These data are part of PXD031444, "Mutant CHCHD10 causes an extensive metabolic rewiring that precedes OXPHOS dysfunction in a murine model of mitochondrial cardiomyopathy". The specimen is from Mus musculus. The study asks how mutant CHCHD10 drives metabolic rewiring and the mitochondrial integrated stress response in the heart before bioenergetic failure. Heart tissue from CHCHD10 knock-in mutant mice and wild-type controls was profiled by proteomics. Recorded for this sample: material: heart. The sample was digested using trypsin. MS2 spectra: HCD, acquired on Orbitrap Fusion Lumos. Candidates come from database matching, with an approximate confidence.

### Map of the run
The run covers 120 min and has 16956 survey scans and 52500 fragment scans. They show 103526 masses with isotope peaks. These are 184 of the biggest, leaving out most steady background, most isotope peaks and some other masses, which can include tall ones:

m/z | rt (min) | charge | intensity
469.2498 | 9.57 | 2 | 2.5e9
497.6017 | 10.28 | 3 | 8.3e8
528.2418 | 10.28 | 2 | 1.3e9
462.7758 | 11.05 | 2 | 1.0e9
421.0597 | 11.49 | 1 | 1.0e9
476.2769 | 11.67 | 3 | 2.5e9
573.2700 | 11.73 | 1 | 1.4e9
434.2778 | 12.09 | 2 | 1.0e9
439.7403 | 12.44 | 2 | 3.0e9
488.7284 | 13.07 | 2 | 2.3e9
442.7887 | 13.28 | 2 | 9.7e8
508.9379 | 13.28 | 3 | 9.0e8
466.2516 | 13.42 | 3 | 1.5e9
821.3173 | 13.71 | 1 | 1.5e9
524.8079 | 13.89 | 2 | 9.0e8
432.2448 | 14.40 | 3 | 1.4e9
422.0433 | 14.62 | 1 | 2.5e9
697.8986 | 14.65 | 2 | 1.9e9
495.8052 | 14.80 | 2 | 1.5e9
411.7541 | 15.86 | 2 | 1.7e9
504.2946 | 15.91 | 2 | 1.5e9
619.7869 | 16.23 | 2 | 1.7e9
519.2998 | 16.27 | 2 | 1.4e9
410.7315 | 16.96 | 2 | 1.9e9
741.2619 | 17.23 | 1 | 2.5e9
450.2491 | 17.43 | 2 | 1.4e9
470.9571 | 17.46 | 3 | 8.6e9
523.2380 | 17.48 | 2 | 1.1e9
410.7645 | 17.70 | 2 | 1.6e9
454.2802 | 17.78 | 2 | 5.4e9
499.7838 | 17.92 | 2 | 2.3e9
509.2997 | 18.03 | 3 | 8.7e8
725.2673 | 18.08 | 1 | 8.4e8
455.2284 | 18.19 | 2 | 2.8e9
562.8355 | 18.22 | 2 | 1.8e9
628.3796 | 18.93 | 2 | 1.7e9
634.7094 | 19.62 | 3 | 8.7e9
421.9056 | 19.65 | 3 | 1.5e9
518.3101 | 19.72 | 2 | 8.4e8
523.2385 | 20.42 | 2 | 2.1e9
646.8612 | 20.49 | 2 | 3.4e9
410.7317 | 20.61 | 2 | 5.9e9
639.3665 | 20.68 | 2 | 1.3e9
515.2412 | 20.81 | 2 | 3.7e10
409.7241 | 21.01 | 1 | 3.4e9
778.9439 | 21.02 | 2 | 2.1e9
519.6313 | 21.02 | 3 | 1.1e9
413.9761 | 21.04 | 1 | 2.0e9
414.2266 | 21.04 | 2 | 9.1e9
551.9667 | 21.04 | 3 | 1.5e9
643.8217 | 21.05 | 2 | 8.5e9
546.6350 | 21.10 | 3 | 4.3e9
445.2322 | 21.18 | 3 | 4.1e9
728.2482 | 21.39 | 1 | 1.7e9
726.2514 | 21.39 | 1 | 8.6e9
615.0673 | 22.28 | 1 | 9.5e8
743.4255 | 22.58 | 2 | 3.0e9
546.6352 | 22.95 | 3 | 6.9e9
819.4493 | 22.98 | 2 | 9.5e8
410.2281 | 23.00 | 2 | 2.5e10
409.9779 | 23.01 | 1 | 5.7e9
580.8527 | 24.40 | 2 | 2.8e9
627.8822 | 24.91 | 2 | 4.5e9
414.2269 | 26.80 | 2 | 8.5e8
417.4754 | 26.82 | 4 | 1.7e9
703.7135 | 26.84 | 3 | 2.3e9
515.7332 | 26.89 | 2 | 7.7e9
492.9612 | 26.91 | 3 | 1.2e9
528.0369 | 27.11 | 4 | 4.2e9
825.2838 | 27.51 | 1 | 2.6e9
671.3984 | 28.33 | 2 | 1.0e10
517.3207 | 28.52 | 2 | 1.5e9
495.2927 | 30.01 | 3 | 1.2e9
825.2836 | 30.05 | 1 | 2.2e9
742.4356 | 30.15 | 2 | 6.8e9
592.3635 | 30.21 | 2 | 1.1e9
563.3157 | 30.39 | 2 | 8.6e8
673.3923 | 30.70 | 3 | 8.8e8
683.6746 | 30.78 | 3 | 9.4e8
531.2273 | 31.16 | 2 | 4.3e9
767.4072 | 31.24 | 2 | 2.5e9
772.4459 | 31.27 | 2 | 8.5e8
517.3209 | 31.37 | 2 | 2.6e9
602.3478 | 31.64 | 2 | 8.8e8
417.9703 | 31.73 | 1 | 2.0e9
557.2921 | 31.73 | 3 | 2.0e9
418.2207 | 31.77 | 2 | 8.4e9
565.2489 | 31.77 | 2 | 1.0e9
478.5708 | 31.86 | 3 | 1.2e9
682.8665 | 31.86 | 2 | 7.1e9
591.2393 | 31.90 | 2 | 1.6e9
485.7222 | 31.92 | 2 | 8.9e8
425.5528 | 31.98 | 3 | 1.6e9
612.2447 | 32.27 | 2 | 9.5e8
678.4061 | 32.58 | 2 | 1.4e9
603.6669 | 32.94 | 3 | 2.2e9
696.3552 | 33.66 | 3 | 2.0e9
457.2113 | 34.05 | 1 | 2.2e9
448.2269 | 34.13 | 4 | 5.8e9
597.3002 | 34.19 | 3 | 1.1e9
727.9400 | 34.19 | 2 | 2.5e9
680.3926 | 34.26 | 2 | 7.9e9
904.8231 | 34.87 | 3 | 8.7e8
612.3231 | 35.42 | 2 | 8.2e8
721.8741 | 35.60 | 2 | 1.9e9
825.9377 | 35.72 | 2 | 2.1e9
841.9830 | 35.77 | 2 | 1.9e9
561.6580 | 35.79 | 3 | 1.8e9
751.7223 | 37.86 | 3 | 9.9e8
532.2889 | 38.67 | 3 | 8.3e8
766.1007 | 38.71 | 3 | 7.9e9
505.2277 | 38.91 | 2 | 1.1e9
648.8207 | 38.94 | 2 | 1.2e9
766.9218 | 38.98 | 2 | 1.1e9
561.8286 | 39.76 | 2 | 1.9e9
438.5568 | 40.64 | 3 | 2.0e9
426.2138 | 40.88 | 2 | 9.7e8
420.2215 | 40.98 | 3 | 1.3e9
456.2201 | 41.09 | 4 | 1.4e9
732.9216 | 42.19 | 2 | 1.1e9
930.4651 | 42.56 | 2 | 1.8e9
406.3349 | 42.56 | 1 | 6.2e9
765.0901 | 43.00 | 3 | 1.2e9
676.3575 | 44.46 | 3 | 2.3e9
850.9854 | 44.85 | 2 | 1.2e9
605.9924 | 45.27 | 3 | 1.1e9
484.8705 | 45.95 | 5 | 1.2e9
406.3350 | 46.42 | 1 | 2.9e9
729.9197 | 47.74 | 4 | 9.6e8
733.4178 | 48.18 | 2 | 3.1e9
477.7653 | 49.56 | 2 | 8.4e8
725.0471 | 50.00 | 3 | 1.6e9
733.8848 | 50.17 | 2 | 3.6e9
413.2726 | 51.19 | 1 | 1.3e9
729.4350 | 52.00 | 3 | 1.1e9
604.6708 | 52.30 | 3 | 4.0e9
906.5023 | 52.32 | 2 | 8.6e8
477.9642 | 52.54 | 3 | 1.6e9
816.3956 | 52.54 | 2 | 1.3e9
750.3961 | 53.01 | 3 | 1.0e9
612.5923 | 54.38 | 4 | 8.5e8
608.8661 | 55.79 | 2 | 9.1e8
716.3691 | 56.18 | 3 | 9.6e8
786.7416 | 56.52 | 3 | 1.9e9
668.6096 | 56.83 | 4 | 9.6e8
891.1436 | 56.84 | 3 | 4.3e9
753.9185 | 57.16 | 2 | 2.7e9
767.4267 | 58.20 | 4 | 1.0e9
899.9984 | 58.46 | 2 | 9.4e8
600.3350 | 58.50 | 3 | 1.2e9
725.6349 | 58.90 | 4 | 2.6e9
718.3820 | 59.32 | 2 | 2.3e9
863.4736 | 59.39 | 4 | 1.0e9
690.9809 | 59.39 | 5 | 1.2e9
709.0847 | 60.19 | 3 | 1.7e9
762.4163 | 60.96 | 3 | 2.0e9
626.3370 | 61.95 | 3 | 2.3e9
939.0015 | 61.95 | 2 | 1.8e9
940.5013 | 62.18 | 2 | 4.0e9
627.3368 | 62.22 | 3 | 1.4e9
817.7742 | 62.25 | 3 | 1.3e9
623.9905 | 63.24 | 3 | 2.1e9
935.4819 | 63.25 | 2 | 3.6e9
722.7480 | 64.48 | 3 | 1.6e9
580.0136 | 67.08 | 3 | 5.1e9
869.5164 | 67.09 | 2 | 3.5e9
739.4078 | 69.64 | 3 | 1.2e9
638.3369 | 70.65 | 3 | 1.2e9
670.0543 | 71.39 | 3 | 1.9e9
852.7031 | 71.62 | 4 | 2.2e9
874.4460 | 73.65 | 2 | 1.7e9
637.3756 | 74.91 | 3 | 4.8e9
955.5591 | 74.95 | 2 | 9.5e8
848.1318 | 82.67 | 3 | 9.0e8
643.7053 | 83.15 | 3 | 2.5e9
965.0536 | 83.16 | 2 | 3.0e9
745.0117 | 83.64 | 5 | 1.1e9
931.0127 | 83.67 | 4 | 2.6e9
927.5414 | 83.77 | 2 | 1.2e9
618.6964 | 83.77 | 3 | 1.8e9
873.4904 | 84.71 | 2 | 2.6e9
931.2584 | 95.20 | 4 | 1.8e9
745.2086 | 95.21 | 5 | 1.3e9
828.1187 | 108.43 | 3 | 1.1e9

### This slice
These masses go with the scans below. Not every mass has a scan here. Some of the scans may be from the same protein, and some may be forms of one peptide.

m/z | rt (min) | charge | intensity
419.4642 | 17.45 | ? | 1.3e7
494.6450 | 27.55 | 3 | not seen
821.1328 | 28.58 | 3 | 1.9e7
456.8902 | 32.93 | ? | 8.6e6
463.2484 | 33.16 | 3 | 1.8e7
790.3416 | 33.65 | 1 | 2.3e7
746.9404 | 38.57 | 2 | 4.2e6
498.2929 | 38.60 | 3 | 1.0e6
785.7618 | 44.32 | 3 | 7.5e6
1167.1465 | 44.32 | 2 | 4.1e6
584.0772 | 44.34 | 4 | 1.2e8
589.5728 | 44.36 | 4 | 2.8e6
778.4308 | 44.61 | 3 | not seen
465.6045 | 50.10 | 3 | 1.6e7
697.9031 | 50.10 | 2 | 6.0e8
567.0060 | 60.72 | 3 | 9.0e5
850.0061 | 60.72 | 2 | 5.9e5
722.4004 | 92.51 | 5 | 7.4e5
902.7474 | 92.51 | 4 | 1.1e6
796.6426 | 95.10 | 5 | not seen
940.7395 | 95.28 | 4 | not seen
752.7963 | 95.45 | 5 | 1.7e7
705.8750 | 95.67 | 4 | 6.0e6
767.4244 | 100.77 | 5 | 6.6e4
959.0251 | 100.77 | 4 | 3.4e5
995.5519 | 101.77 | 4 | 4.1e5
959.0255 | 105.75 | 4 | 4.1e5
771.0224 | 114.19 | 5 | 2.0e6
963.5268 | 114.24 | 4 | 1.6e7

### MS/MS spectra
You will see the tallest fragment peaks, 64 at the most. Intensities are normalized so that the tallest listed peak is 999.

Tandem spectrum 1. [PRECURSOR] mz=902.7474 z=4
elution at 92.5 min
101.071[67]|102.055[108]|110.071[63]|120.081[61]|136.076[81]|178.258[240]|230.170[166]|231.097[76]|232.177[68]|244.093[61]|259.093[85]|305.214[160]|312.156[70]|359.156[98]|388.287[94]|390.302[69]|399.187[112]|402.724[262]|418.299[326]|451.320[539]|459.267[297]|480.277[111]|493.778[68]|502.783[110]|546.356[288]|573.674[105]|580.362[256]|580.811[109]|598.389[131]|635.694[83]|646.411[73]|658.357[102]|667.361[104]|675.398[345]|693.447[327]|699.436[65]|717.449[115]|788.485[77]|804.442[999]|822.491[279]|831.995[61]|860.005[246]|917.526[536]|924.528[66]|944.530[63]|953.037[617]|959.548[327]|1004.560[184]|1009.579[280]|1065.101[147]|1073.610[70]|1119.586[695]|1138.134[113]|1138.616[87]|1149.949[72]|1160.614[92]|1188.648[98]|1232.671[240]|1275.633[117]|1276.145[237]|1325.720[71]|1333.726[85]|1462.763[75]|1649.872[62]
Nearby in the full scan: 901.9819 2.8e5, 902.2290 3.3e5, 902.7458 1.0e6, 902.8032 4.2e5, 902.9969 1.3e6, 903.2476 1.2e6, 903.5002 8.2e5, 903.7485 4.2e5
Shortlist:
* (tmtpro)-LQEEISDLTEQLGEGGK(tmtpro)NVHELEK(tmtpro) (0.99)
Labelled peaks: 101.071 -> imm(Q), 102.055 -> imm(E), 110.071 -> imm(H), 231.097 -> internal-TE, 244.093 -> internal-GEG, 259.093 -> internal-EE, 305.214 -> tag ion, 359.156 -> internal-TEQ, 390.302 -> a1, 418.299 -> b1, 451.320 -> y1, 480.277 -> y5(2+), 546.356 -> b2, 573.674 -> y10(3+), 580.362 -> y2, 635.694 -> y12(3+), 675.398 -> b3, 693.447 -> y3, 804.442 -> b4, 822.491 -> y4, 860.005 -> y10(2+), 917.526 -> b5, 924.528 -> y11(2+), 944.530 -> y12-17(2+), 953.037 -> y12(2+), 959.548 -> y5, 1004.560 -> b6, 1009.579 -> y13(2+), 1065.101 -> y14-17(2+), 1073.610 -> y14(2+), 1119.586 -> b7, 1138.134 -> y15(2+), 1188.648 -> y16(2+), 1232.671 -> b8, 1333.726 -> b9, 1462.763 -> b10

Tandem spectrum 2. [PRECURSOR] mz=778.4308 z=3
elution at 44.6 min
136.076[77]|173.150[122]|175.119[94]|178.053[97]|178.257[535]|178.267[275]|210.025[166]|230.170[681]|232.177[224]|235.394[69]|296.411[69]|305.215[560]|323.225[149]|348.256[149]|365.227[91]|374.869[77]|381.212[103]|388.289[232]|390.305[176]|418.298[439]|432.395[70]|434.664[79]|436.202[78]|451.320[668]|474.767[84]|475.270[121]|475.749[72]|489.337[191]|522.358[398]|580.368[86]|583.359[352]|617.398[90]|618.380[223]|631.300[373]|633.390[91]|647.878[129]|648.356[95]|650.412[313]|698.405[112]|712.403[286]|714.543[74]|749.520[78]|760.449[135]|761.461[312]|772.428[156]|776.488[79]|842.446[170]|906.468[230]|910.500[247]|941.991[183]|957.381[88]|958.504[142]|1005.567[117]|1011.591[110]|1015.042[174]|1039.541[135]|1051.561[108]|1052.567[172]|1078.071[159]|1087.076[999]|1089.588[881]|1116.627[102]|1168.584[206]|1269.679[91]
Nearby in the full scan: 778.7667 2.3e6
Shortlist:
* (tmtpro)-LAEK(tmtpro)DEEMEQAK(tmtpro) (0.99)
Labelled peaks: 305.215 -> tag ion, 390.305 -> a1, 418.298 -> b1, 451.320 -> y1, 489.337 -> b2, 522.358 -> y2, 583.359 -> b5(2+), 618.380 -> b3, 633.390 -> y3-17, 647.878 -> b6(2+), 650.412 -> y3, 712.403 -> b7(2+), 772.428 -> prec-18(3+), 842.446 -> b9(2+), 906.468 -> b10(2+), 910.500 -> y5, 941.991 -> b11(2+), 958.504 -> y11(2+), 1039.541 -> y6, 1168.584 -> y7

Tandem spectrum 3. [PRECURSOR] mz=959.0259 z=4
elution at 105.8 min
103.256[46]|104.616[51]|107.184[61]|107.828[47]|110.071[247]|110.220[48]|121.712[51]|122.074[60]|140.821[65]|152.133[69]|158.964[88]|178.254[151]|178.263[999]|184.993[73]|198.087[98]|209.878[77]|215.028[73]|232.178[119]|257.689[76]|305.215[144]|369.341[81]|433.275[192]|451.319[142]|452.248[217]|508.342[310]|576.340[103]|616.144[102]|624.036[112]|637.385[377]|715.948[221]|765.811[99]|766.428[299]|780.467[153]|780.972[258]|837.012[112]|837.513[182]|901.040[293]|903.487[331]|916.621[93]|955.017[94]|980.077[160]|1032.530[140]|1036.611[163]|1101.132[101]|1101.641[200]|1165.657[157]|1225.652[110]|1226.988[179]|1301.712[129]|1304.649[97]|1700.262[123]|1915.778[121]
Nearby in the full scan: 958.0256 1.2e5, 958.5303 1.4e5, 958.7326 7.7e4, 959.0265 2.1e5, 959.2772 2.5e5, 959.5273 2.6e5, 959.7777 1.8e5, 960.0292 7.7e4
Shortlist:
* (tmtpro)-QLE(-h2o)VEK(tmtpro)LELQSALEEAEASLEHEEGK(tmtpro) (0.40)
* (tmtpro)-QLEVE(-h2o)K(tmtpro)LELQSALEEAEASLEHEEGK(tmtpro) (0.40)
* (tmtpro)-QLEVEK(tmtpro)LE(-h2o)LQSALEEAEASLEHEEGK(tmtpro) (0.05)
The site of the modification is ambiguous.
Labelled peaks for the leading candidate: 110.071 -> imm(H), 305.215 -> tag ion, 433.275 -> b1, 451.319 -> y1, 452.248 -> y5(2+), 508.342 -> y2, 637.385 -> y3, 715.948 -> b7(2+), 766.428 -> y4, 780.467 -> b8(2+), 780.972 -> b8(2+) isotope, 837.012 -> b9(2+), 837.513 -> b9(2+) isotope, 901.040 -> b10(2+), 903.487 -> y5, 980.077 -> b12(2+), 1032.530 -> y6, 1036.611 -> b13(2+), 1101.132 -> b14(2+), 1101.641 -> b14(2+) isotope, 1165.657 -> b15(2+)

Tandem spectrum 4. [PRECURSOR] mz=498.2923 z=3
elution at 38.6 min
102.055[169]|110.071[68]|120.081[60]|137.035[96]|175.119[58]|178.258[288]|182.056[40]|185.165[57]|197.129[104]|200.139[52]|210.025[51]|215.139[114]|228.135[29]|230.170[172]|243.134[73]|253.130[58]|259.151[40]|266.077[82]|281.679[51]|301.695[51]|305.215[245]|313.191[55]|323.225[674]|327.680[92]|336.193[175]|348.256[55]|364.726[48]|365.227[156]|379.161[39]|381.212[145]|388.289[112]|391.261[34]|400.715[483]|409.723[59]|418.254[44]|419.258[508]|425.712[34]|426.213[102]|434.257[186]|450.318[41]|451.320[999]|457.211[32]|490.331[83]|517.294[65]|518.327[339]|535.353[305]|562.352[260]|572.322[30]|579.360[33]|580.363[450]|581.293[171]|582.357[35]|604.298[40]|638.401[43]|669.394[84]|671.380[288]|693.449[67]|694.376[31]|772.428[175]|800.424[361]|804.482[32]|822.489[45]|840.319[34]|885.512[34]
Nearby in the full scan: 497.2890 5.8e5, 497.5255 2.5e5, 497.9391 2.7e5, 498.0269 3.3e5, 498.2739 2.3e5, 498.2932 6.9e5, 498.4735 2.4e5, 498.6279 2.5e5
Relative to scan 1, this peptide measures about 2115.11 Da lighter. Shared peaks include that scan's y1, y2, y3 and y4.
Shortlist:
* (tmtpro)-NVH(ox)ELEK(tmtpro) (0.90)
Labelled peaks: 102.055 -> imm(E), 110.071 -> imm(H), 215.139 -> internal-EL-28, 243.134 -> internal-EL, 253.130 -> internal-VH(ox), 281.679 -> y2-18(2+), 305.215 -> tag ion, 327.680 -> b3-17(2+), 336.193 -> b3(2+), 391.261 -> a1, 400.715 -> b4(2+), 419.258 -> b1, 451.320 -> y1, 490.331 -> a2, 518.327 -> b2, 562.352 -> y2-18, 580.363 -> y2, 671.380 -> b3, 693.449 -> y3, 772.428 -> a4, 800.424 -> b4, 804.482 -> y4-18, 822.489 -> y4

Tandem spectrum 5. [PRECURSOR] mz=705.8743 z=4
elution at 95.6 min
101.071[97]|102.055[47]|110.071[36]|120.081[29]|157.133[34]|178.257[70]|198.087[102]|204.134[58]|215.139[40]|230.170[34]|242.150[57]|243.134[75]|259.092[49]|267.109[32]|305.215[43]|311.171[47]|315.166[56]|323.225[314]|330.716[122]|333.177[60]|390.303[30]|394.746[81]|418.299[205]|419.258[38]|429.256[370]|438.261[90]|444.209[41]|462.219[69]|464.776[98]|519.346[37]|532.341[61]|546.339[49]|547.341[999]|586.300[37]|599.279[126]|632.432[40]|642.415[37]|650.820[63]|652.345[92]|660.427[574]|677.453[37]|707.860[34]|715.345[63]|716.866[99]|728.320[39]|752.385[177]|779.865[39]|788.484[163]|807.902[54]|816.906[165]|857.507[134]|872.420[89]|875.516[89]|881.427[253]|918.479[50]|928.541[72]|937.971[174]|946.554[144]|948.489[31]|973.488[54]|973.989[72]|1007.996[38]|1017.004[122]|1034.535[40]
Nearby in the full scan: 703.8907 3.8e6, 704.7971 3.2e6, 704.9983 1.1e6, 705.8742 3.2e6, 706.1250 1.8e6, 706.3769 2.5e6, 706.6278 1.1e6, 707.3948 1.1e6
Shortlist:
* (tmtpro)-LELQSALEEAEASLEHEEGK(tmtpro) (0.99)
Labelled peaks: 101.071 -> imm(Q), 102.055 -> imm(E), 110.071 -> imm(H), 215.139 -> internal-EL-28, 242.150 -> internal-LQ, 243.134 -> internal-EL, 259.092 -> internal-EE, 267.109 -> internal-EH, 305.215 -> tag ion, 390.303 -> a1, 418.299 -> b1, 519.346 -> a2, 547.341 -> b2, 632.432 -> a3, 642.415 -> b3-18, 652.345 -> y9(2+), 660.427 -> b3, 707.860 -> y10-18(2+), 716.866 -> y10(2+), 752.385 -> y11(2+), 788.484 -> b4, 807.902 -> y12-18(2+), 816.906 -> y12(2+), 857.507 -> b5-18, 872.420 -> y13-18(2+), 875.516 -> b5, 881.427 -> y13(2+), 928.541 -> b6-18, 937.971 -> y14(2+), 946.554 -> b6, 973.488 -> y15(2+), 973.989 -> y15(2+) isotope, 1007.996 -> y16-18(2+), 1017.004 -> y16(2+)

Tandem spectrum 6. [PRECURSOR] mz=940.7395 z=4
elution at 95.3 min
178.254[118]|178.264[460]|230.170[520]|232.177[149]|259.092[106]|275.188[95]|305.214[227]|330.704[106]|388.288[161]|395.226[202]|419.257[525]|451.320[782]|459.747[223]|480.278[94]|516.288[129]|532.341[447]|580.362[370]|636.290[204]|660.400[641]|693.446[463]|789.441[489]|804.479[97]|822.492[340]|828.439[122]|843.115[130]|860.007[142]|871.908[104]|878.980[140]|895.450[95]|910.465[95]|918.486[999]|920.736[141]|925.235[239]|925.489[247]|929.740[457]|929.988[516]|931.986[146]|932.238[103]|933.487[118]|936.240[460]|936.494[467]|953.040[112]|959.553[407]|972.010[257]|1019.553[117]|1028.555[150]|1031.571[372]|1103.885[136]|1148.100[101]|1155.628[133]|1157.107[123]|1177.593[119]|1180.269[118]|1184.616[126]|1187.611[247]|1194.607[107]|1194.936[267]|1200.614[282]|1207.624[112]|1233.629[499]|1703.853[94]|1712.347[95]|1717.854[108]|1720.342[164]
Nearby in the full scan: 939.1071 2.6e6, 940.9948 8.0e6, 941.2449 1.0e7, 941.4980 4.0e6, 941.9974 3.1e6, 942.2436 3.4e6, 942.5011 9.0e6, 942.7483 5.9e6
Compared with scan 1, the neutral mass is about 151.97 Da heavier. The peaks in common include that scan's y1, y2, y3, y4, y5, y5(2+) and y10(2+).
Shortlist:
* (tmtpro)-NLQEEISDLTEQLGEGGK(tmtpro)NVHELEK(tmtpro) with a calcium ion in place of two protons (+37.947 Da) (unlocalised) (0.90)
Labelled peaks: 259.092 -> internal-EE, 305.214 -> tag ion, 419.257 -> b1, 451.320 -> y1, 480.278 -> y5(2+), 532.341 -> b2, 580.362 -> y2, 660.400 -> b3, 693.446 -> y3, 789.441 -> b4, 804.479 -> y4-18, 822.492 -> y4, 843.115 -> y17(3+), 860.007 -> y10(2+), 910.465 -> y19(3+), 918.486 -> b5, 936.240 -> prec-18(4+), 936.494 -> prec-17(4+), 959.553 -> y5, 972.010 -> y12(2+), 1019.553 -> y13-18(2+), 1028.555 -> y13(2+), 1031.571 -> b6, 1103.885 -> b24(3+), 1148.100 -> y15-18(2+), 1155.628 -> y7-17, 1157.107 -> y15(2+), 1207.624 -> y16(2+), 1233.629 -> b8

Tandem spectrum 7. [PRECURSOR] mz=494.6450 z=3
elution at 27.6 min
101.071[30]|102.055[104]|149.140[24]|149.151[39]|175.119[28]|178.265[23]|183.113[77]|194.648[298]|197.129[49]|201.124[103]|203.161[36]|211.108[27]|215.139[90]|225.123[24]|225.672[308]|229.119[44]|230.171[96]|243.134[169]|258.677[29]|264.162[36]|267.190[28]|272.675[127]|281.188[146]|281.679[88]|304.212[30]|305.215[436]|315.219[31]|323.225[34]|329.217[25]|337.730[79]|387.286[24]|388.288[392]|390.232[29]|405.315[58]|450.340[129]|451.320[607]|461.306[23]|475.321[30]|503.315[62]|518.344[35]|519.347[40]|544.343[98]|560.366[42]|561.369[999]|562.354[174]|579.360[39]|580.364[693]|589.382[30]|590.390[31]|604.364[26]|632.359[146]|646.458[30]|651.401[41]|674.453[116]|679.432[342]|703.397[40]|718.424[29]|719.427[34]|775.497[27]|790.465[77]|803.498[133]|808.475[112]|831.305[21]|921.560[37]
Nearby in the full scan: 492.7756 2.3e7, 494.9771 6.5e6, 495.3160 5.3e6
Shortlist:
* K(tmtpro)QLEVEK(tmtpro) (0.70)
Labelled peaks: 101.071 -> imm(Q), 102.055 -> imm(E), 201.124 -> internal-EV-28, 211.108 -> internal-EV-18, 215.139 -> internal-LE-28, 225.123 -> internal-LE-18, 229.119 -> internal-EV, 243.134 -> internal-LE, 272.675 -> b2-17(2+), 281.188 -> b2(2+), 281.679 -> y2-18(2+), 305.215 -> tag ion, 329.217 -> b3-17(2+), 337.730 -> b3(2+), 405.315 -> a1, 451.320 -> y1, 544.343 -> b2-17, 561.369 -> b2, 562.354 -> y2-18, 580.364 -> y2, 646.458 -> a3, 674.453 -> b3, 679.432 -> y3, 775.497 -> a4, 790.465 -> y4-18, 803.498 -> b4, 808.475 -> y4, 921.560 -> y5

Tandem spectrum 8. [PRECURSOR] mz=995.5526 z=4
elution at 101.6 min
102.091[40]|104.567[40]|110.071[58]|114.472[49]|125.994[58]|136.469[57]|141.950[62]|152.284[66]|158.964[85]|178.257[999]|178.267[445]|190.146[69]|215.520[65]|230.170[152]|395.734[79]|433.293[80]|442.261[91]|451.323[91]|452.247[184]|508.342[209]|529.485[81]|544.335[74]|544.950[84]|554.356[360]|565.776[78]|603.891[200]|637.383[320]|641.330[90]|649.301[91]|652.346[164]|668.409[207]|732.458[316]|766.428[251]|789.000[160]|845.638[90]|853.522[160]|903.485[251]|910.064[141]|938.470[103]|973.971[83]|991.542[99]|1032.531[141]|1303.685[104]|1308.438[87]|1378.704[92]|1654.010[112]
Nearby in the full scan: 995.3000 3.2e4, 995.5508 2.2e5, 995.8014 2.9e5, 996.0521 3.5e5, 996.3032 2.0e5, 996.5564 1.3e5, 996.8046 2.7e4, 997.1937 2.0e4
Shortlist:
* (tmtpro)-KQLEVEK(tmtpro)LELQSALEEAEASLEHEEGK(tmtpro) (0.85)
* K(tmtpro)QLEVEK(tmtpro)LELQSALEEAEASLEHEEGK(tmtpro) (0.05)
The site of the modification is ambiguous.
Labelled peaks for the leading candidate: 110.071 -> imm(H), 451.323 -> y1, 452.247 -> y5(2+), 508.342 -> y2, 637.383 -> y3, 652.346 -> y9(2+), 732.458 -> b7(2+), 766.428 -> y4, 789.000 -> b8(2+), 853.522 -> b9(2+), 903.485 -> y5, 910.064 -> b10(2+), 1032.531 -> y6, 1303.685 -> y9

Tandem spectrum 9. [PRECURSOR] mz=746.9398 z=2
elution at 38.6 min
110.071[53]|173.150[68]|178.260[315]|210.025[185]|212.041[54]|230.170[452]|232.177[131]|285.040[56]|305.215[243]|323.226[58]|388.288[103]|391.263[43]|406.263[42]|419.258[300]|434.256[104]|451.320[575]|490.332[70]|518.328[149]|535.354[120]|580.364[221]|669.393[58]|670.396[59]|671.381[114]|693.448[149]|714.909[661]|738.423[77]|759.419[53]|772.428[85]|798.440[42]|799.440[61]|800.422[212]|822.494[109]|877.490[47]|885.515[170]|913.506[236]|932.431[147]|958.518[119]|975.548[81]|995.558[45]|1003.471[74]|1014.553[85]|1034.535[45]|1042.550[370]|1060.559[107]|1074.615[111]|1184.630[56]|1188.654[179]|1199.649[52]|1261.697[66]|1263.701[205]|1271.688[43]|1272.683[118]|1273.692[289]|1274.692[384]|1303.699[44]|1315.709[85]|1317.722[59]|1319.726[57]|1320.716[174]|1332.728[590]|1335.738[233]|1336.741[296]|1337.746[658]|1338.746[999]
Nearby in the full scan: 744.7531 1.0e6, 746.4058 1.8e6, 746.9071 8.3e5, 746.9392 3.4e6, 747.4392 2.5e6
The same neutral mass as scan 4, at another charge and at about the same time. Shared peaks include scan 4's b1, b2, b3, b4, y1, y2, y3 and y4.
Shortlist:
* (tmtpro)-NVH(ox)ELEK(tmtpro) (0.90)
Labelled peaks: 110.071 -> imm(H), 305.215 -> tag ion, 391.263 -> a1, 419.258 -> b1, 451.320 -> y1, 490.332 -> a2, 518.328 -> b2, 580.364 -> y2, 671.381 -> b3, 693.448 -> y3, 738.423 -> prec-17(2+), 772.428 -> a4, 800.422 -> b4, 822.494 -> y4, 885.515 -> a5, 913.506 -> b5, 958.518 -> y5-17, 975.548 -> y5, 1014.553 -> a6, 1042.550 -> b6, 1074.615 -> y6

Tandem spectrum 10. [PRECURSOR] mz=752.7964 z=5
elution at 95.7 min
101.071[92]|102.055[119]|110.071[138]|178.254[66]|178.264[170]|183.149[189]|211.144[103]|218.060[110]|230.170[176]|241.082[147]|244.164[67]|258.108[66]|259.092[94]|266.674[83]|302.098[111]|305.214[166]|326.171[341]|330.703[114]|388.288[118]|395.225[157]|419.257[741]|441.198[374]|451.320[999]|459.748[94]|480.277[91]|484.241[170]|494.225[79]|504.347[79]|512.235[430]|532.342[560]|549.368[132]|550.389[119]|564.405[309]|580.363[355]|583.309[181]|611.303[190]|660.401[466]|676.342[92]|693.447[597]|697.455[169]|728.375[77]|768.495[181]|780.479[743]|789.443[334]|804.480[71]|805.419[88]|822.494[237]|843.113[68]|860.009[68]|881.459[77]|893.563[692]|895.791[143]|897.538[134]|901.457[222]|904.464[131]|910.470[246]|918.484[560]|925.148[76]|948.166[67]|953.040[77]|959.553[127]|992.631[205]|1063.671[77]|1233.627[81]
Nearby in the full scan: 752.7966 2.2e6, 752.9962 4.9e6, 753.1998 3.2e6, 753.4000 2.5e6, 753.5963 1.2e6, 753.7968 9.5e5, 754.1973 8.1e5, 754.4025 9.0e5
Same neutral mass as scan 6, at another charge and at about the same time. A modification may sit on another residue here, which would move the fragments between the two sites. The peaks in common include that scan's y2, y3, y4, y5, y5(2+), y10(2+), y17(3+) and y19(3+).
Shortlist:
* (tmtpro)-NLQEEISDLTEQLGEGGK(tmtpro)NVHELEK(tmtpro) with a calcium ion in place of two protons (+37.947 Da); the site is not settled (0.90)
Labelled peaks: 101.071 -> imm(Q), 102.055 -> imm(E), 110.071 -> imm(H), 241.082 -> internal-EE-18, 258.108 -> internal-QE, 259.092 -> internal-EE, 305.214 -> tag ion, 419.257 -> b1, 451.320 -> y1, 480.277 -> y5(2+), 504.347 -> a2, 532.342 -> b2, 580.363 -> y2, 660.401 -> b3, 693.447 -> y3, 789.443 -> b4, 804.480 -> y4-18, 805.419 -> y16(3+), 822.494 -> y4, 843.113 -> y17(3+), 860.009 -> y10(2+), 881.459 -> y18(3+), 901.457 -> b5-17, 910.470 -> y19(3+), 918.484 -> b5, 948.166 -> y20(3+), 953.040 -> y12(2+), 959.553 -> y5, 1233.627 -> b8

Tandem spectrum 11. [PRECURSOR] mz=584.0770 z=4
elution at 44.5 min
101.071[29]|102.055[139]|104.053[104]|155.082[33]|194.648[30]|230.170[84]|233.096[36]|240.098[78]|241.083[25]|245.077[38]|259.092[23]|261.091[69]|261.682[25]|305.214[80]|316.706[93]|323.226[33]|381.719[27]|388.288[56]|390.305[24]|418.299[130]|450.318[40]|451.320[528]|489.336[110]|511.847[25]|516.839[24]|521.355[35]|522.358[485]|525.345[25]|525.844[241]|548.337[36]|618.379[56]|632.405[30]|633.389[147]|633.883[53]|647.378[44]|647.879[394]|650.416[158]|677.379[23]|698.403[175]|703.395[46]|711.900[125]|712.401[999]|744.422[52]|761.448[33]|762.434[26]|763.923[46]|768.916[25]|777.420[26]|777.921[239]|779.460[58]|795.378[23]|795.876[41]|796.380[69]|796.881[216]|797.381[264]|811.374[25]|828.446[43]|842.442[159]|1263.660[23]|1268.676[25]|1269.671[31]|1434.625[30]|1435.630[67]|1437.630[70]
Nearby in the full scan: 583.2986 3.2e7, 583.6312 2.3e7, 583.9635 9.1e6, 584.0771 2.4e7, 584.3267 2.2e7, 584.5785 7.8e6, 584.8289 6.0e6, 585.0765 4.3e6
The same neutral mass as scan 2, at another charge and at about the same time. The peaks in common include that scan's b2, b3, b6(2+), b7(2+), b9(2+), y1, y2 and y3.
Shortlist:
* (tmtpro)-LAEK(tmtpro)DEEMEQAK(tmtpro) (0.99)
Labelled peaks: 101.071 -> imm(Q), 102.055 -> imm(E), 104.053 -> imm(M), 233.096 -> internal-EM-28, 241.083 -> internal-EE-18, 245.077 -> internal-DE, 259.092 -> internal-EE, 261.091 -> internal-EM, 261.682 -> y2(2+), 305.214 -> tag ion, 381.719 -> y4-17(2+), 390.305 -> a1, 418.299 -> b1, 451.320 -> y1, 489.336 -> b2, 516.839 -> b4-18(2+), 522.358 -> y2, 525.844 -> b4(2+), 548.337 -> internal-K(tmtpro)D, 618.379 -> b3, 632.405 -> y3-18, 633.389 -> y3-17, 647.879 -> b6(2+), 650.416 -> y3, 677.379 -> internal-EK(tmtpro)D, 703.395 -> b7-18(2+), 712.401 -> b7(2+), 761.448 -> y4-18, 762.434 -> y4-17, 768.916 -> b8-18(2+), 777.921 -> b8(2+), 779.460 -> y4, 842.442 -> b9(2+)

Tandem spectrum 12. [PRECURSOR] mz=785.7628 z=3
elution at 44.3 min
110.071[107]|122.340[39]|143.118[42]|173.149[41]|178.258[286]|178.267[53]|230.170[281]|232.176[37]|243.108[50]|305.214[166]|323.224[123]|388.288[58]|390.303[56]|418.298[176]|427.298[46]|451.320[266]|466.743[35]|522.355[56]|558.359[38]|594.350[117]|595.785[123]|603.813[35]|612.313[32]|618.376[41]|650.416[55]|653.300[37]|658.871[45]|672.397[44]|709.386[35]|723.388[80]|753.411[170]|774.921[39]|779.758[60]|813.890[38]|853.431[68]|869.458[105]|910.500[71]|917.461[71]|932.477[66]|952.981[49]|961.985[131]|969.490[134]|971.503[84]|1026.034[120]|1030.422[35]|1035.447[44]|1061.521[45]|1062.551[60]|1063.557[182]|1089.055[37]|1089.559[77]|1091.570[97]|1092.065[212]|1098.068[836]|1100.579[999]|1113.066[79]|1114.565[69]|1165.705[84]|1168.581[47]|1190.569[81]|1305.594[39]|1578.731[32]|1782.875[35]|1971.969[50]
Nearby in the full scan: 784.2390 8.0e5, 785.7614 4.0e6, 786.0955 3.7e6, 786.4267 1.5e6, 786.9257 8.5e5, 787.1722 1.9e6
Compared with scan 11, this peptide measures about 21.99 Da heavier. Shared peaks include scan 11's b1, b3, y1, y2 and y3. Shifted by that mass, divided by the ion's charge: that scan's b9(2+) to 853.431.
Shortlist:
* (tmtpro)-LAEK(tmtpro)DEEMEQAK(tmtpro) and a sodium ion in place of a proton (+21.982 Da), position not fixed by the fragments (0.90)
Labelled peaks: 305.214 -> tag ion, 390.303 -> a1, 418.298 -> b1, 451.320 -> y1, 466.743 -> y5(2+), 522.355 -> y2, 595.785 -> y7(2+), 618.376 -> b3, 650.416 -> y3, 653.300 -> y8(2+), 779.758 -> prec-18(3+), 853.431 -> b9(2+), 869.458 -> y9(2+), 917.461 -> b10(2+), 932.477 -> y5, 952.981 -> b11(2+), 969.490 -> y11(2+), 1061.521 -> y6, 1165.705 -> b5, 1190.569 -> y7, 1305.594 -> y8

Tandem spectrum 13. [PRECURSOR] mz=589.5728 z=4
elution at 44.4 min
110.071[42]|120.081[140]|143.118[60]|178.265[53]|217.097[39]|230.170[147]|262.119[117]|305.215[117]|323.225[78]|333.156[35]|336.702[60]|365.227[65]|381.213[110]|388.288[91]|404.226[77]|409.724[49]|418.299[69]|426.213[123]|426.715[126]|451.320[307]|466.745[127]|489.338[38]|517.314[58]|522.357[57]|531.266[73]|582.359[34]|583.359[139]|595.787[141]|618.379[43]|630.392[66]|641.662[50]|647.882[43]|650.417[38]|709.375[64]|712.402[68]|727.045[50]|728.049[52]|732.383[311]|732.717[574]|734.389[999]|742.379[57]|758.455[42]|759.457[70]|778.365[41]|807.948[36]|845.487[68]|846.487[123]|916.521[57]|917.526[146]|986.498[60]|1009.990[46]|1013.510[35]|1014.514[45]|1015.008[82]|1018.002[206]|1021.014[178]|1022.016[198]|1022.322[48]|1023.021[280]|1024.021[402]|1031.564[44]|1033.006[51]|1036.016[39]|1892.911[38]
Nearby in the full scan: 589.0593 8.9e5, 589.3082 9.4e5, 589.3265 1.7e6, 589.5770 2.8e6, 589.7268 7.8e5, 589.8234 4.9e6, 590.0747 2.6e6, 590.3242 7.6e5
The same neutral mass as scan 12, in a different charge state and at about the same time. Shared peaks include scan 12's b1, b3, y1, y2, y3, y5(2+) and y7(2+).
Shortlist:
* (tmtpro)-LAEK(tmtpro)DEEMEQAK(tmtpro) and a sodium ion in place of a proton (+21.982 Da), position not fixed by the fragments (0.90)
Labelled peaks: 305.215 -> tag ion, 418.299 -> b1, 451.320 -> y1, 466.745 -> y5(2+), 489.338 -> b2, 522.357 -> y2, 531.266 -> y6(2+), 583.359 -> b5(2+), 595.787 -> y7(2+), 618.379 -> b3, 647.882 -> b6(2+), 650.417 -> y3, 712.402 -> b7(2+)

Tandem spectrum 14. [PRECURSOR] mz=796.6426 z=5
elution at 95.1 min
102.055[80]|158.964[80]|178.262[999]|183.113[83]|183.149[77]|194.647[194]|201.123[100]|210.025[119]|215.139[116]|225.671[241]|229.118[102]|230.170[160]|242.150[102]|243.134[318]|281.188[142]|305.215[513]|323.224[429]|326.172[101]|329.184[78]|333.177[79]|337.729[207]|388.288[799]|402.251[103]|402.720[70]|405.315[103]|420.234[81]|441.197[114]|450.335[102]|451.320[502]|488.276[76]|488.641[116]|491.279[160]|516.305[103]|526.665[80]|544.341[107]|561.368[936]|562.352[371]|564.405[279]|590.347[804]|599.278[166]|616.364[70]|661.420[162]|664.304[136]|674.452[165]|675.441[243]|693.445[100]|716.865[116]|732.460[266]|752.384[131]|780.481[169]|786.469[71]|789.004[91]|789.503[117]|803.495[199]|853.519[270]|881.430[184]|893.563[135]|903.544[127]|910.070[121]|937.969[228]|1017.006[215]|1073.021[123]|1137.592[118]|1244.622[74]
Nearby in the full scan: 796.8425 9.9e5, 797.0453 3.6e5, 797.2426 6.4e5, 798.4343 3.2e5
The same neutral mass as scan 8, at another charge, but 6 min earlier. A modification may sit on another residue here, which would move the fragments between the two sites. The peaks in common include that scan's b7(2+), b8(2+), b9(2+), b10(2+) and y1.
Shortlist:
* K(tmtpro)QLEVEK(tmtpro)LELQSALEEAEASLEHEEGK(tmtpro) (0.95)
Labelled peaks: 102.055 -> imm(E), 281.188 -> b2(2+), 305.215 -> tag ion, 329.184 -> internal-LQS, 337.729 -> b3(2+), 402.251 -> b4(2+), 405.315 -> a1, 451.320 -> y1, 488.641 -> b7(3+), 516.305 -> b6(2+), 544.341 -> b2-17, 561.368 -> b2, 661.420 -> internal-VEK(tmtpro), 674.452 -> b3, 675.441 -> internal-EK(tmtpro)L, 716.865 -> y10(2+), 732.460 -> b7(2+), 752.384 -> y11(2+), 780.481 -> b8-17(2+), 786.469 -> b4-17, 789.004 -> b8(2+), 789.503 -> b8(2+) isotope, 803.495 -> b4, 853.519 -> b9(2+), 881.430 -> y13(2+), 910.070 -> b10(2+), 937.969 -> y14(2+), 1017.006 -> y16(2+)

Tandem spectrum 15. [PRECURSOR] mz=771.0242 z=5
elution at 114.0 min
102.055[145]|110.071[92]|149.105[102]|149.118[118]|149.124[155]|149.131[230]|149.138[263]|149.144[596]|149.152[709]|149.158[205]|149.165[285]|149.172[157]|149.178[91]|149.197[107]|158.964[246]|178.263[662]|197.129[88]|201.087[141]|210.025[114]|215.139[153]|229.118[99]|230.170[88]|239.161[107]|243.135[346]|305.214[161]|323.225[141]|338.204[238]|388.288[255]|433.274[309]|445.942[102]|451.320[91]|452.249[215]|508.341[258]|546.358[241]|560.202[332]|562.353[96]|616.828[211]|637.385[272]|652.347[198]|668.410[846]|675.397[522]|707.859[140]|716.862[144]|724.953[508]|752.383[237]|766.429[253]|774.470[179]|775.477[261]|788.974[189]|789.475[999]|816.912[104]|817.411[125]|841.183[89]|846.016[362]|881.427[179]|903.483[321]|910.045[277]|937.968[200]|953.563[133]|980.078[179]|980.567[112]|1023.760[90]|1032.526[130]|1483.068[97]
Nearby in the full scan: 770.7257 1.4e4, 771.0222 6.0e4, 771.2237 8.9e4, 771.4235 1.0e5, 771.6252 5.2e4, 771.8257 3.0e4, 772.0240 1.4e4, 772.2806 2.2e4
Against scan 14, the neutral mass is about 128.09 Da lighter. Recurring here: that scan's y1, y10(2+), y11(2+), y13(2+) and y14(2+). Moved by the same mass, divided by the ion's charge: that scan's b2 to 433.274 (b1 here), b3 to 546.358 (b2 here), b4 to 675.397 (b3 here), b7(2+) to 668.410 (b6(2+) here), b8(2+) to 724.953 (b7(2+) here).
Shortlist:
* (tmtpro)-QLEVEK(tmtpro)LELQSALEEAEASLEHEEGK(tmtpro) (0.99)
Labelled peaks: 102.055 -> imm(E), 110.071 -> imm(H), 201.087 -> internal-EA, 215.139 -> internal-LE-28, 229.118 -> internal-EV, 243.135 -> internal-LE, 305.214 -> tag ion, 433.274 -> b1, 451.320 -> y1, 452.249 -> y5(2+), 508.341 -> y2, 546.358 -> b2, 562.353 -> internal-EK(tmtpro), 616.828 -> y8(2+), 637.385 -> y3, 652.347 -> y9(2+), 668.410 -> b6(2+), 675.397 -> b3, 707.859 -> y10-18(2+), 716.862 -> y10(2+), 724.953 -> b7(2+), 752.383 -> y11(2+), 766.429 -> y4, 774.470 -> b4, 789.475 -> b8(2+), 816.912 -> y12(2+), 817.411 -> y12(2+) isotope, 846.016 -> b9(2+), 881.427 -> y13(2+), 903.483 -> y5, 910.045 -> b10(2+), 937.968 -> y14(2+), 953.563 -> b11(2+), 980.078 -> b12-18(2+), 980.567 -> b12-17(2+), 1032.526 -> y6

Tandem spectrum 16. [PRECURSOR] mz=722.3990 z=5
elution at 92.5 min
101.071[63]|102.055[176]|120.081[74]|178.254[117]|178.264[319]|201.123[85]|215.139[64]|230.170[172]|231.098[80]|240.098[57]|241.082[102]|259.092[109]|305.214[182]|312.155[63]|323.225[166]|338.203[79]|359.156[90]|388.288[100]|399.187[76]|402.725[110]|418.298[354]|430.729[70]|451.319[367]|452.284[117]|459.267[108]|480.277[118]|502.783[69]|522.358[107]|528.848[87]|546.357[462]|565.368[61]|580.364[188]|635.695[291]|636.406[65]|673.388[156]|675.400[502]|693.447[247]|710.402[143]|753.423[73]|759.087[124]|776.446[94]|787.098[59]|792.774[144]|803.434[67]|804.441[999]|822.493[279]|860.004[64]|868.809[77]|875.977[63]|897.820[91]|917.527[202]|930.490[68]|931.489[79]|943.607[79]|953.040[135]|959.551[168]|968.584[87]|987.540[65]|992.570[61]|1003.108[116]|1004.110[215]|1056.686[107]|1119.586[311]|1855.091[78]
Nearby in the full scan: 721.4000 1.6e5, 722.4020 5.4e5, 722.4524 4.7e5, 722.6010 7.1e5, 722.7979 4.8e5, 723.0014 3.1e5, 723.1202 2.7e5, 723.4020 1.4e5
The same neutral mass as scan 1, at another charge and at about the same time. The peaks in common include that scan's y2, y3, y4, y5, y5(2+), y10(2+), y12(2+) and y12(3+).
Shortlist:
* (tmtpro)-LQEEISDLTEQLGEGGK(tmtpro)NVHELEK(tmtpro) (0.99)
Labelled peaks: 101.071 -> imm(Q), 102.055 -> imm(E), 201.123 -> internal-IS, 215.139 -> internal-LT, 231.098 -> internal-TE, 241.082 -> internal-EE-18, 259.092 -> internal-EE, 305.214 -> tag ion, 359.156 -> internal-TEQ, 418.298 -> b1, 451.319 -> y1, 480.277 -> y5(2+), 546.357 -> b2, 580.364 -> y2, 635.695 -> y12(3+), 673.388 -> y13(3+), 675.400 -> b3, 693.447 -> y3, 759.087 -> y15(3+), 776.446 -> a4, 792.774 -> y16(3+), 804.441 -> b4, 822.493 -> y4, 860.004 -> y10(2+), 868.809 -> y18(3+), 897.820 -> y19(3+), 917.527 -> b5, 953.040 -> y12(2+), 959.551 -> y5, 987.540 -> b6-17, 1119.586 -> b7

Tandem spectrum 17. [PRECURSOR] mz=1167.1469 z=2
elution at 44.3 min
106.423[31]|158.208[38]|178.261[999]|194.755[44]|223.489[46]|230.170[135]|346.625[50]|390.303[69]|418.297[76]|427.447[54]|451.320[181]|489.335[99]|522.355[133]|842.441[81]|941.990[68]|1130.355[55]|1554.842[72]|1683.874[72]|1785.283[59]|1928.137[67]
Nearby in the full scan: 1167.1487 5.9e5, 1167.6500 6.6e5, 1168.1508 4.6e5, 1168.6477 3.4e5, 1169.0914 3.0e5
The same neutral mass as scan 11, at another charge and at about the same time. Shared peaks include scan 11's b1, b2, b9(2+), y1 and y2.
Shortlist:
* (tmtpro)-LAEK(tmtpro)DEEMEQAK(tmtpro) (0.99)
Labelled peaks: 390.303 -> a1, 418.297 -> b1, 451.320 -> y1, 489.335 -> b2, 522.355 -> y2, 842.441 -> b9(2+), 941.990 -> b11(2+), 1554.842 -> b8, 1683.874 -> b9

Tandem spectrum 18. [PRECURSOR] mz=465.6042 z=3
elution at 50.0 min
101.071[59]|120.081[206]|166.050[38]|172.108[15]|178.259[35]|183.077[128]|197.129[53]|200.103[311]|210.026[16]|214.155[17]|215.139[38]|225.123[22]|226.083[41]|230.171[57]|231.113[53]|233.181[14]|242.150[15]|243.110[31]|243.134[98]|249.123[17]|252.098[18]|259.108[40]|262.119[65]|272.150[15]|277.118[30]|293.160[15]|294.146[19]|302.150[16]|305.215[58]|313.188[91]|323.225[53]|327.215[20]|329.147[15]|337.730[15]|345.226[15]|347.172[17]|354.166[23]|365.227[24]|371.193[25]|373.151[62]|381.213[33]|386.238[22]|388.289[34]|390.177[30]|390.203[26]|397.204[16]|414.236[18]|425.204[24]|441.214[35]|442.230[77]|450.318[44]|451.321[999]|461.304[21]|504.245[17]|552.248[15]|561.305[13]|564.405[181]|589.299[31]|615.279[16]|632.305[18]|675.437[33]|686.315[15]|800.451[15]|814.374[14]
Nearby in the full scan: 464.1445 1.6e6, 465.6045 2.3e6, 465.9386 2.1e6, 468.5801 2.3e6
Shortlist:
* AQLEFNQIK(tmtpro) (0.99)
Labelled peaks: 101.071 -> imm(Q), 120.081 -> imm(F), 172.108 -> a2, 183.077 -> b2-17, 200.103 -> b2, 214.155 -> internal-QL-28, 215.139 -> internal-LE-28, 225.123 -> internal-LE-18, 242.150 -> internal-QL, 243.110 -> internal-NQ, 243.134 -> internal-LE, 249.123 -> internal-EF-28, 259.108 -> internal-EF-18, 262.119 -> internal-FN, 277.118 -> internal-EF, 305.215 -> tag ion, 313.188 -> b3, 371.193 -> internal-QLE, 390.177 -> internal-FNQ, 390.203 -> internal-LEF, 414.236 -> a4, 425.204 -> b4-17, 442.230 -> b4, 451.321 -> y1, 504.245 -> internal-LEFN, 561.305 -> a5, 564.405 -> y2, 589.299 -> b5, 675.437 -> y3-17, 686.315 -> b6-17, 814.374 -> b7-17

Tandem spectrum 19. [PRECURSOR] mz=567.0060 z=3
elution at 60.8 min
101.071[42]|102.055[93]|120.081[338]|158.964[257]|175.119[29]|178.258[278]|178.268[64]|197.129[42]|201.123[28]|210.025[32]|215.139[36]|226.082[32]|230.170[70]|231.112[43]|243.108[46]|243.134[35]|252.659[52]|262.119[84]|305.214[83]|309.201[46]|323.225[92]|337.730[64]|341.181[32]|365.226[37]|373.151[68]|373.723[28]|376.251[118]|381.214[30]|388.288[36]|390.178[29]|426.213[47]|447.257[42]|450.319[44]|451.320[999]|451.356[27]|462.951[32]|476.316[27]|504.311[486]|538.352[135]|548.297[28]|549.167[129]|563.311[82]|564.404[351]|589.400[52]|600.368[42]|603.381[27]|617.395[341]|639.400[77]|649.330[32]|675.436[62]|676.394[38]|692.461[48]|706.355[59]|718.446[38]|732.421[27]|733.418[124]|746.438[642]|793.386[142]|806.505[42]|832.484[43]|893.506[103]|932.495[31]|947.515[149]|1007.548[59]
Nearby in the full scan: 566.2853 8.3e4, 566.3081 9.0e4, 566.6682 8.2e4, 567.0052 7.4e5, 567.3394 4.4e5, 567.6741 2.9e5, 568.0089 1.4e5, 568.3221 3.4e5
Against scan 18, the neutral mass is about 304.21 Da heavier. Shared peaks include scan 18's y1 and y2. Moved by the same mass: that scan's b2 to 504.311, b3 to 617.395, b4 to 746.438, b5 to 893.506.
Shortlist:
* (tmtpro)-AQLEFNQIK(tmtpro) (0.99)
Labelled peaks: 101.071 -> imm(Q), 102.055 -> imm(E), 120.081 -> imm(F), 215.139 -> internal-LE-28, 243.108 -> internal-NQ, 243.134 -> internal-LE, 262.119 -> internal-FN, 305.214 -> tag ion, 376.251 -> b1, 390.178 -> internal-FNQ, 451.320 -> y1, 476.316 -> a2, 504.311 -> b2, 564.404 -> y2, 589.400 -> a3, 600.368 -> b3-17, 617.395 -> b3, 675.436 -> y3-17, 692.461 -> y3, 718.446 -> a4, 746.438 -> b4, 806.505 -> y4, 893.506 -> b5, 1007.548 -> b6

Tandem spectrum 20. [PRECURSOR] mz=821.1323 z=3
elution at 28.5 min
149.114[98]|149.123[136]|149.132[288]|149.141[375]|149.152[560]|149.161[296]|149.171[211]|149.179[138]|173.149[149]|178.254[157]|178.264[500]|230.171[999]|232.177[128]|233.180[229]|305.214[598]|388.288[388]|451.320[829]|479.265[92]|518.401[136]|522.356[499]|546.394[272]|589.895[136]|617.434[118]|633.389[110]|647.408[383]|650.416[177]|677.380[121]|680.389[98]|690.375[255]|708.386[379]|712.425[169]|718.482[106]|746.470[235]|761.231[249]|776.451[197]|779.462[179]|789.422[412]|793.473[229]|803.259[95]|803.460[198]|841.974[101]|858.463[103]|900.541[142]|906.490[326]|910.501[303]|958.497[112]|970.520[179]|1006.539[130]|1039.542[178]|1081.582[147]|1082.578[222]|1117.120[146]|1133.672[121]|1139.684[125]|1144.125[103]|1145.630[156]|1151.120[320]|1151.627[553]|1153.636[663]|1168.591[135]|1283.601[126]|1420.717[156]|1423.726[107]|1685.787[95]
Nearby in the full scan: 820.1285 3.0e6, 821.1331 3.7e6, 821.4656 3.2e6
Relative to scan 17, this peptide measures about 128.10 Da heavier. Shared peaks include that scan's y1 and y2. Moved by the same mass, divided by the ion's charge: scan 17's b1 to 546.394 (b2 here), b2 to 617.434 (b3 here), b9(2+) to 906.490 (b10(2+) here).
Shortlist:
* (tmtpro)-KLAEK(tmtpro)DEEMEQAK(tmtpro) (0.50)
* K(tmtpro)LAEK(tmtpro)DEEMEQAK(tmtpro) (0.45)
The site of the modification is ambiguous.
Labelled peaks for the leading candidate: 305.214 -> tag ion, 451.320 -> y1, 518.401 -> a2, 522.356 -> y2, 546.394 -> b2, 589.895 -> b5(2+), 617.434 -> b3, 633.389 -> y3-17, 647.408 -> b6(2+), 650.416 -> y3, 677.380 -> internal-EK(tmtpro)D, 718.482 -> a4, 746.470 -> b4, 776.451 -> b8(2+), 779.462 -> y4, 841.974 -> b9(2+), 858.463 -> y9(2+), 906.490 -> b10(2+), 910.501 -> y5, 958.497 -> y11(2+), 970.520 -> b11(2+), 1006.539 -> y12-17(2+), 1039.542 -> y6, 1168.591 -> y7, 1283.601 -> y8

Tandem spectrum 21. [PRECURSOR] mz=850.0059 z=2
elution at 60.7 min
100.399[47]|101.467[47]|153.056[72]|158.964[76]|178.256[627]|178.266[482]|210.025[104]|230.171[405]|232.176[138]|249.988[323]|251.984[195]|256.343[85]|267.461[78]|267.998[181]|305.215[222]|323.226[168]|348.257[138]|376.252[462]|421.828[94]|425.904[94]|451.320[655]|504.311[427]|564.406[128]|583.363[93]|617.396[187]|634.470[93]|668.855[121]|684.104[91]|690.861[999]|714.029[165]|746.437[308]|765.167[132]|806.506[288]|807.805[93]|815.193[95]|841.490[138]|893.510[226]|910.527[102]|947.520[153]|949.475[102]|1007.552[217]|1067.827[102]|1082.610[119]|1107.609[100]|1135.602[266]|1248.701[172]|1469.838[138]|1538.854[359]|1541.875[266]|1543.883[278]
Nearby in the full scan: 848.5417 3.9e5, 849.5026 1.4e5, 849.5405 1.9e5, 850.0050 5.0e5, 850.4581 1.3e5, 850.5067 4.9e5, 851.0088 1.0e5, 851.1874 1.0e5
The same neutral mass as scan 19, at another charge and at about the same time. Recurring here: scan 19's b2, b3, b4, b5, b6, y1, y2 and y4.
Shortlist:
* (tmtpro)-AQLEFNQIK(tmtpro) (0.99)
Labelled peaks: 305.215 -> tag ion, 348.257 -> a1, 376.252 -> b1, 451.320 -> y1, 504.311 -> b2, 564.406 -> y2, 617.396 -> b3, 746.437 -> b4, 806.506 -> y4, 841.490 -> prec-17(2+), 893.510 -> b5, 1007.552 -> b6, 1082.610 -> y6, 1107.609 -> a7, 1135.602 -> b7, 1248.701 -> b8

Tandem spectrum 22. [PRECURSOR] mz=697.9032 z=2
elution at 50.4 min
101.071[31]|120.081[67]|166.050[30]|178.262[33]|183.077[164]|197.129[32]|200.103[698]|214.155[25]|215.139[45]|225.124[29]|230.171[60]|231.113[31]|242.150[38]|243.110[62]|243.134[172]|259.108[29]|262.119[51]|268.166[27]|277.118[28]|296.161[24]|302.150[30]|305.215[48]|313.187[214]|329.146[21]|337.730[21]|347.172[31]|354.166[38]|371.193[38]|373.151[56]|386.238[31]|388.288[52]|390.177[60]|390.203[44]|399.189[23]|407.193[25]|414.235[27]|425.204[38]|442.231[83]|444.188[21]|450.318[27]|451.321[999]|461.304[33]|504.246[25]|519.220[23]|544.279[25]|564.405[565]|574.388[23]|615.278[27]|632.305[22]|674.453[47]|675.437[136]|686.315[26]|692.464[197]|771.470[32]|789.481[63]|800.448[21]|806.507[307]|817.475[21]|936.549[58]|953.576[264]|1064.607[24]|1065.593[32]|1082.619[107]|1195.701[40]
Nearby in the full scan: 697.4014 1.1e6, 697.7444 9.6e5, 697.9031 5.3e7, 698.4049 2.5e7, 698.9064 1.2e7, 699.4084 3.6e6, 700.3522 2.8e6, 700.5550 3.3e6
Same neutral mass as scan 18, in a different charge state and at about the same time. The peaks in common include that scan's b2, b3, b4, y1 and y2.
Shortlist:
* AQLEFNQIK(tmtpro) (0.99)
Labelled peaks: 101.071 -> imm(Q), 120.081 -> imm(F), 183.077 -> b2-17, 200.103 -> b2, 214.155 -> internal-QL-28, 215.139 -> internal-LE-28, 225.124 -> internal-LE-18, 242.150 -> internal-QL, 243.110 -> internal-NQ, 243.134 -> internal-LE, 259.108 -> internal-EF-18, 262.119 -> internal-FN, 277.118 -> internal-EF, 296.161 -> b3-17, 305.215 -> tag ion, 313.187 -> b3, 371.193 -> internal-QLE, 390.177 -> internal-FNQ, 390.203 -> internal-LEF, 414.235 -> a4, 425.204 -> b4-17, 442.231 -> b4, 451.321 -> y1, 504.246 -> internal-LEFN, 519.220 -> internal-EFNQ, 564.405 -> y2, 674.453 -> y3-18, 675.437 -> y3-17, 686.315 -> b6-17, 692.464 -> y3, 789.481 -> y4-17, 806.507 -> y4, 936.549 -> y5-17, 953.576 -> y5, 1064.607 -> y6-18, 1065.593 -> y6-17, 1082.619 -> y6, 1195.701 -> y7

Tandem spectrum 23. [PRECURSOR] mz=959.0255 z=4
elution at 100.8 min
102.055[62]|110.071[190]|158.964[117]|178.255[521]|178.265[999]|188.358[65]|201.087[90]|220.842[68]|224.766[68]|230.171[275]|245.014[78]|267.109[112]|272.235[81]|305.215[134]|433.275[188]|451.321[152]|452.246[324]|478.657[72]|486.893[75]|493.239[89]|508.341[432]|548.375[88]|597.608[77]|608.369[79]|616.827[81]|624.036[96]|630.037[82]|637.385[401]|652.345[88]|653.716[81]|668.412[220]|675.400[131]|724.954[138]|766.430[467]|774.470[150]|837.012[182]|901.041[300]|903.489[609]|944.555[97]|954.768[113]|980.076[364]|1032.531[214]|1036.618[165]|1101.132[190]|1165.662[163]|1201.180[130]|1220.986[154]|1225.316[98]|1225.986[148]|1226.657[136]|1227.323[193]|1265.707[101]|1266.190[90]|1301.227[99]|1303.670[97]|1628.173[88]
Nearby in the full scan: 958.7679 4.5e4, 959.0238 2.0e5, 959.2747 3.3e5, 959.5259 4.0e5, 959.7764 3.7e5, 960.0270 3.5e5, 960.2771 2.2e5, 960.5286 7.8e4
Relative to scan 15, this peptide measures about 18.01 Da lighter. Shared peaks include that scan's y2, y3, y4, y5, y5(2+), y6, y8(2+) and y9(2+). Moved by the same mass, divided by the ion's charge: that scan's b9(2+) to 837.012, b10(2+) to 901.041, b11(2+) to 944.555.
Shortlist:
* (tmtpro)-QLEVEK(tmtpro)LE(-h2o)LQSALEEAEASLEHEEGK(tmtpro) (0.85)
Labelled peaks: 102.055 -> imm(E), 110.071 -> imm(H), 201.087 -> internal-EA, 267.109 -> internal-EH, 305.215 -> tag ion, 433.275 -> b1, 451.321 -> y1, 452.246 -> y5(2+), 508.341 -> y2, 616.827 -> y8(2+), 637.385 -> y3, 652.345 -> y9(2+), 668.412 -> b6(2+), 675.400 -> b3, 724.954 -> b7(2+), 766.430 -> y4, 774.470 -> b4, 837.012 -> b9(2+), 901.041 -> b10(2+), 903.489 -> y5, 944.555 -> b11(2+), 954.768 -> prec-17(4+), 980.076 -> b12(2+), 1032.531 -> y6, 1036.618 -> b13(2+), 1101.132 -> b14(2+), 1165.662 -> b15(2+), 1201.180 -> b16(2+), 1265.707 -> b17(2+), 1301.227 -> b18(2+)

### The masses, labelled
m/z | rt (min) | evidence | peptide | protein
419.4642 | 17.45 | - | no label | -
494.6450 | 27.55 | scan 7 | K(tmtpro)QLEVEK(tmtpro) (uncertain) | Myh6, if the peptide is right
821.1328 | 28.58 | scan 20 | (tmtpro)-KLAEK(tmtpro)DEEMEQAK(tmtpro) (site uncertain) | Myh6 (or a close relative)
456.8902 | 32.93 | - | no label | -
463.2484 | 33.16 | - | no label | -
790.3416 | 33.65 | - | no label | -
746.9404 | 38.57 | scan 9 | (tmtpro)-NVH(ox)ELEK(tmtpro) | Myh6 (or a close relative)
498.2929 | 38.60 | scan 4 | (tmtpro)-NVH(ox)ELEK(tmtpro) | Myh6 (or a close relative)
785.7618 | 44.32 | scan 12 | (tmtpro)-LAEK(tmtpro)DEEMEQAK(tmtpro) and a sodium ion in place of a proton (+21.982 Da), position not fixed by the fragments | Myh6 (or a close relative)
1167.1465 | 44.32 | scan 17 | (tmtpro)-LAEK(tmtpro)DEEMEQAK(tmtpro) | Myh6 (or a close relative)
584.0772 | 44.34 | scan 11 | (tmtpro)-LAEK(tmtpro)DEEMEQAK(tmtpro) | Myh6 (or a close relative)
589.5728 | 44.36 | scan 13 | (tmtpro)-LAEK(tmtpro)DEEMEQAK(tmtpro) plus a sodium ion in place of a proton (+21.982 Da), site not determined | Myh6 (or a close relative)
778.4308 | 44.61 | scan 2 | (tmtpro)-LAEK(tmtpro)DEEMEQAK(tmtpro) | Myh6 (or a close relative)
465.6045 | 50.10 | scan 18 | AQLEFNQIK(tmtpro) | Myh6 (or a close relative)
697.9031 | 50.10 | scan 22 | AQLEFNQIK(tmtpro) | Myh6 (or a close relative)
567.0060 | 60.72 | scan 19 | (tmtpro)-AQLEFNQIK(tmtpro) | Myh6 (or a close relative)
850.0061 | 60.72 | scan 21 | (tmtpro)-AQLEFNQIK(tmtpro) | Myh6 (or a close relative)
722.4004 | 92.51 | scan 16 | (tmtpro)-LQEEISDLTEQLGEGGK(tmtpro)NVHELEK(tmtpro) | Myh6
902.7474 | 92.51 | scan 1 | (tmtpro)-LQEEISDLTEQLGEGGK(tmtpro)NVHELEK(tmtpro) | Myh6
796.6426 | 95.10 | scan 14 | K(tmtpro)QLEVEK(tmtpro)LELQSALEEAEASLEHEEGK(tmtpro) | Myh6
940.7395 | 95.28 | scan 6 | (tmtpro)-NLQEEISDLTEQLGEGGK(tmtpro)NVHELEK(tmtpro), carrying a calcium ion in place of two protons (+37.947 Da) at an undetermined site | Myh6
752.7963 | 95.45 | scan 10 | (tmtpro)-NLQEEISDLTEQLGEGGK(tmtpro)NVHELEK(tmtpro) + a calcium ion in place of two protons (+37.947 Da) (site open) | Myh6
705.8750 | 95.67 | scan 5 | (tmtpro)-LELQSALEEAEASLEHEEGK(tmtpro) | Myh6 (or a close relative)
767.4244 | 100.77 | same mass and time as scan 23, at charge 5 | (tmtpro)-QLEVEK(tmtpro)LE(-h2o)LQSALEEAEASLEHEEGK(tmtpro) | Myh6
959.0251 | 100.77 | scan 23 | (tmtpro)-QLEVEK(tmtpro)LE(-h2o)LQSALEEAEASLEHEEGK(tmtpro) | Myh6
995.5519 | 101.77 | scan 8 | (tmtpro)-KQLEVEK(tmtpro)LELQSALEEAEASLEHEEGK(tmtpro) (site uncertain) | Myh6
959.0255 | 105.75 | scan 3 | (tmtpro)-QLE(-h2o)VEK(tmtpro)LELQSALEEAEASLEHEEGK(tmtpro) (site uncertain) | Myh6
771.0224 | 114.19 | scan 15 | (tmtpro)-QLEVEK(tmtpro)LELQSALEEAEASLEHEEGK(tmtpro) | Myh6
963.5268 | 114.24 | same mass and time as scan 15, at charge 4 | (tmtpro)-QLEVEK(tmtpro)LELQSALEEAEASLEHEEGK(tmtpro) | Myh6

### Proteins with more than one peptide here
- Scans 1, 2, 3, 4, 5, 6, 8, 9, 10, 11, 12, 13, 14, 15, 16, 17, 18, 19, 20, 21, 22 and 23: 9 peptides of Myosin-6 (Myh6, Q02566). These scans cover residues 1506-1530, 1533-1559, 1563-1571 and 1577-1589 of its 1938 residues. 5 of the peptides could also come from a close relative. Scan 7 may belong here too.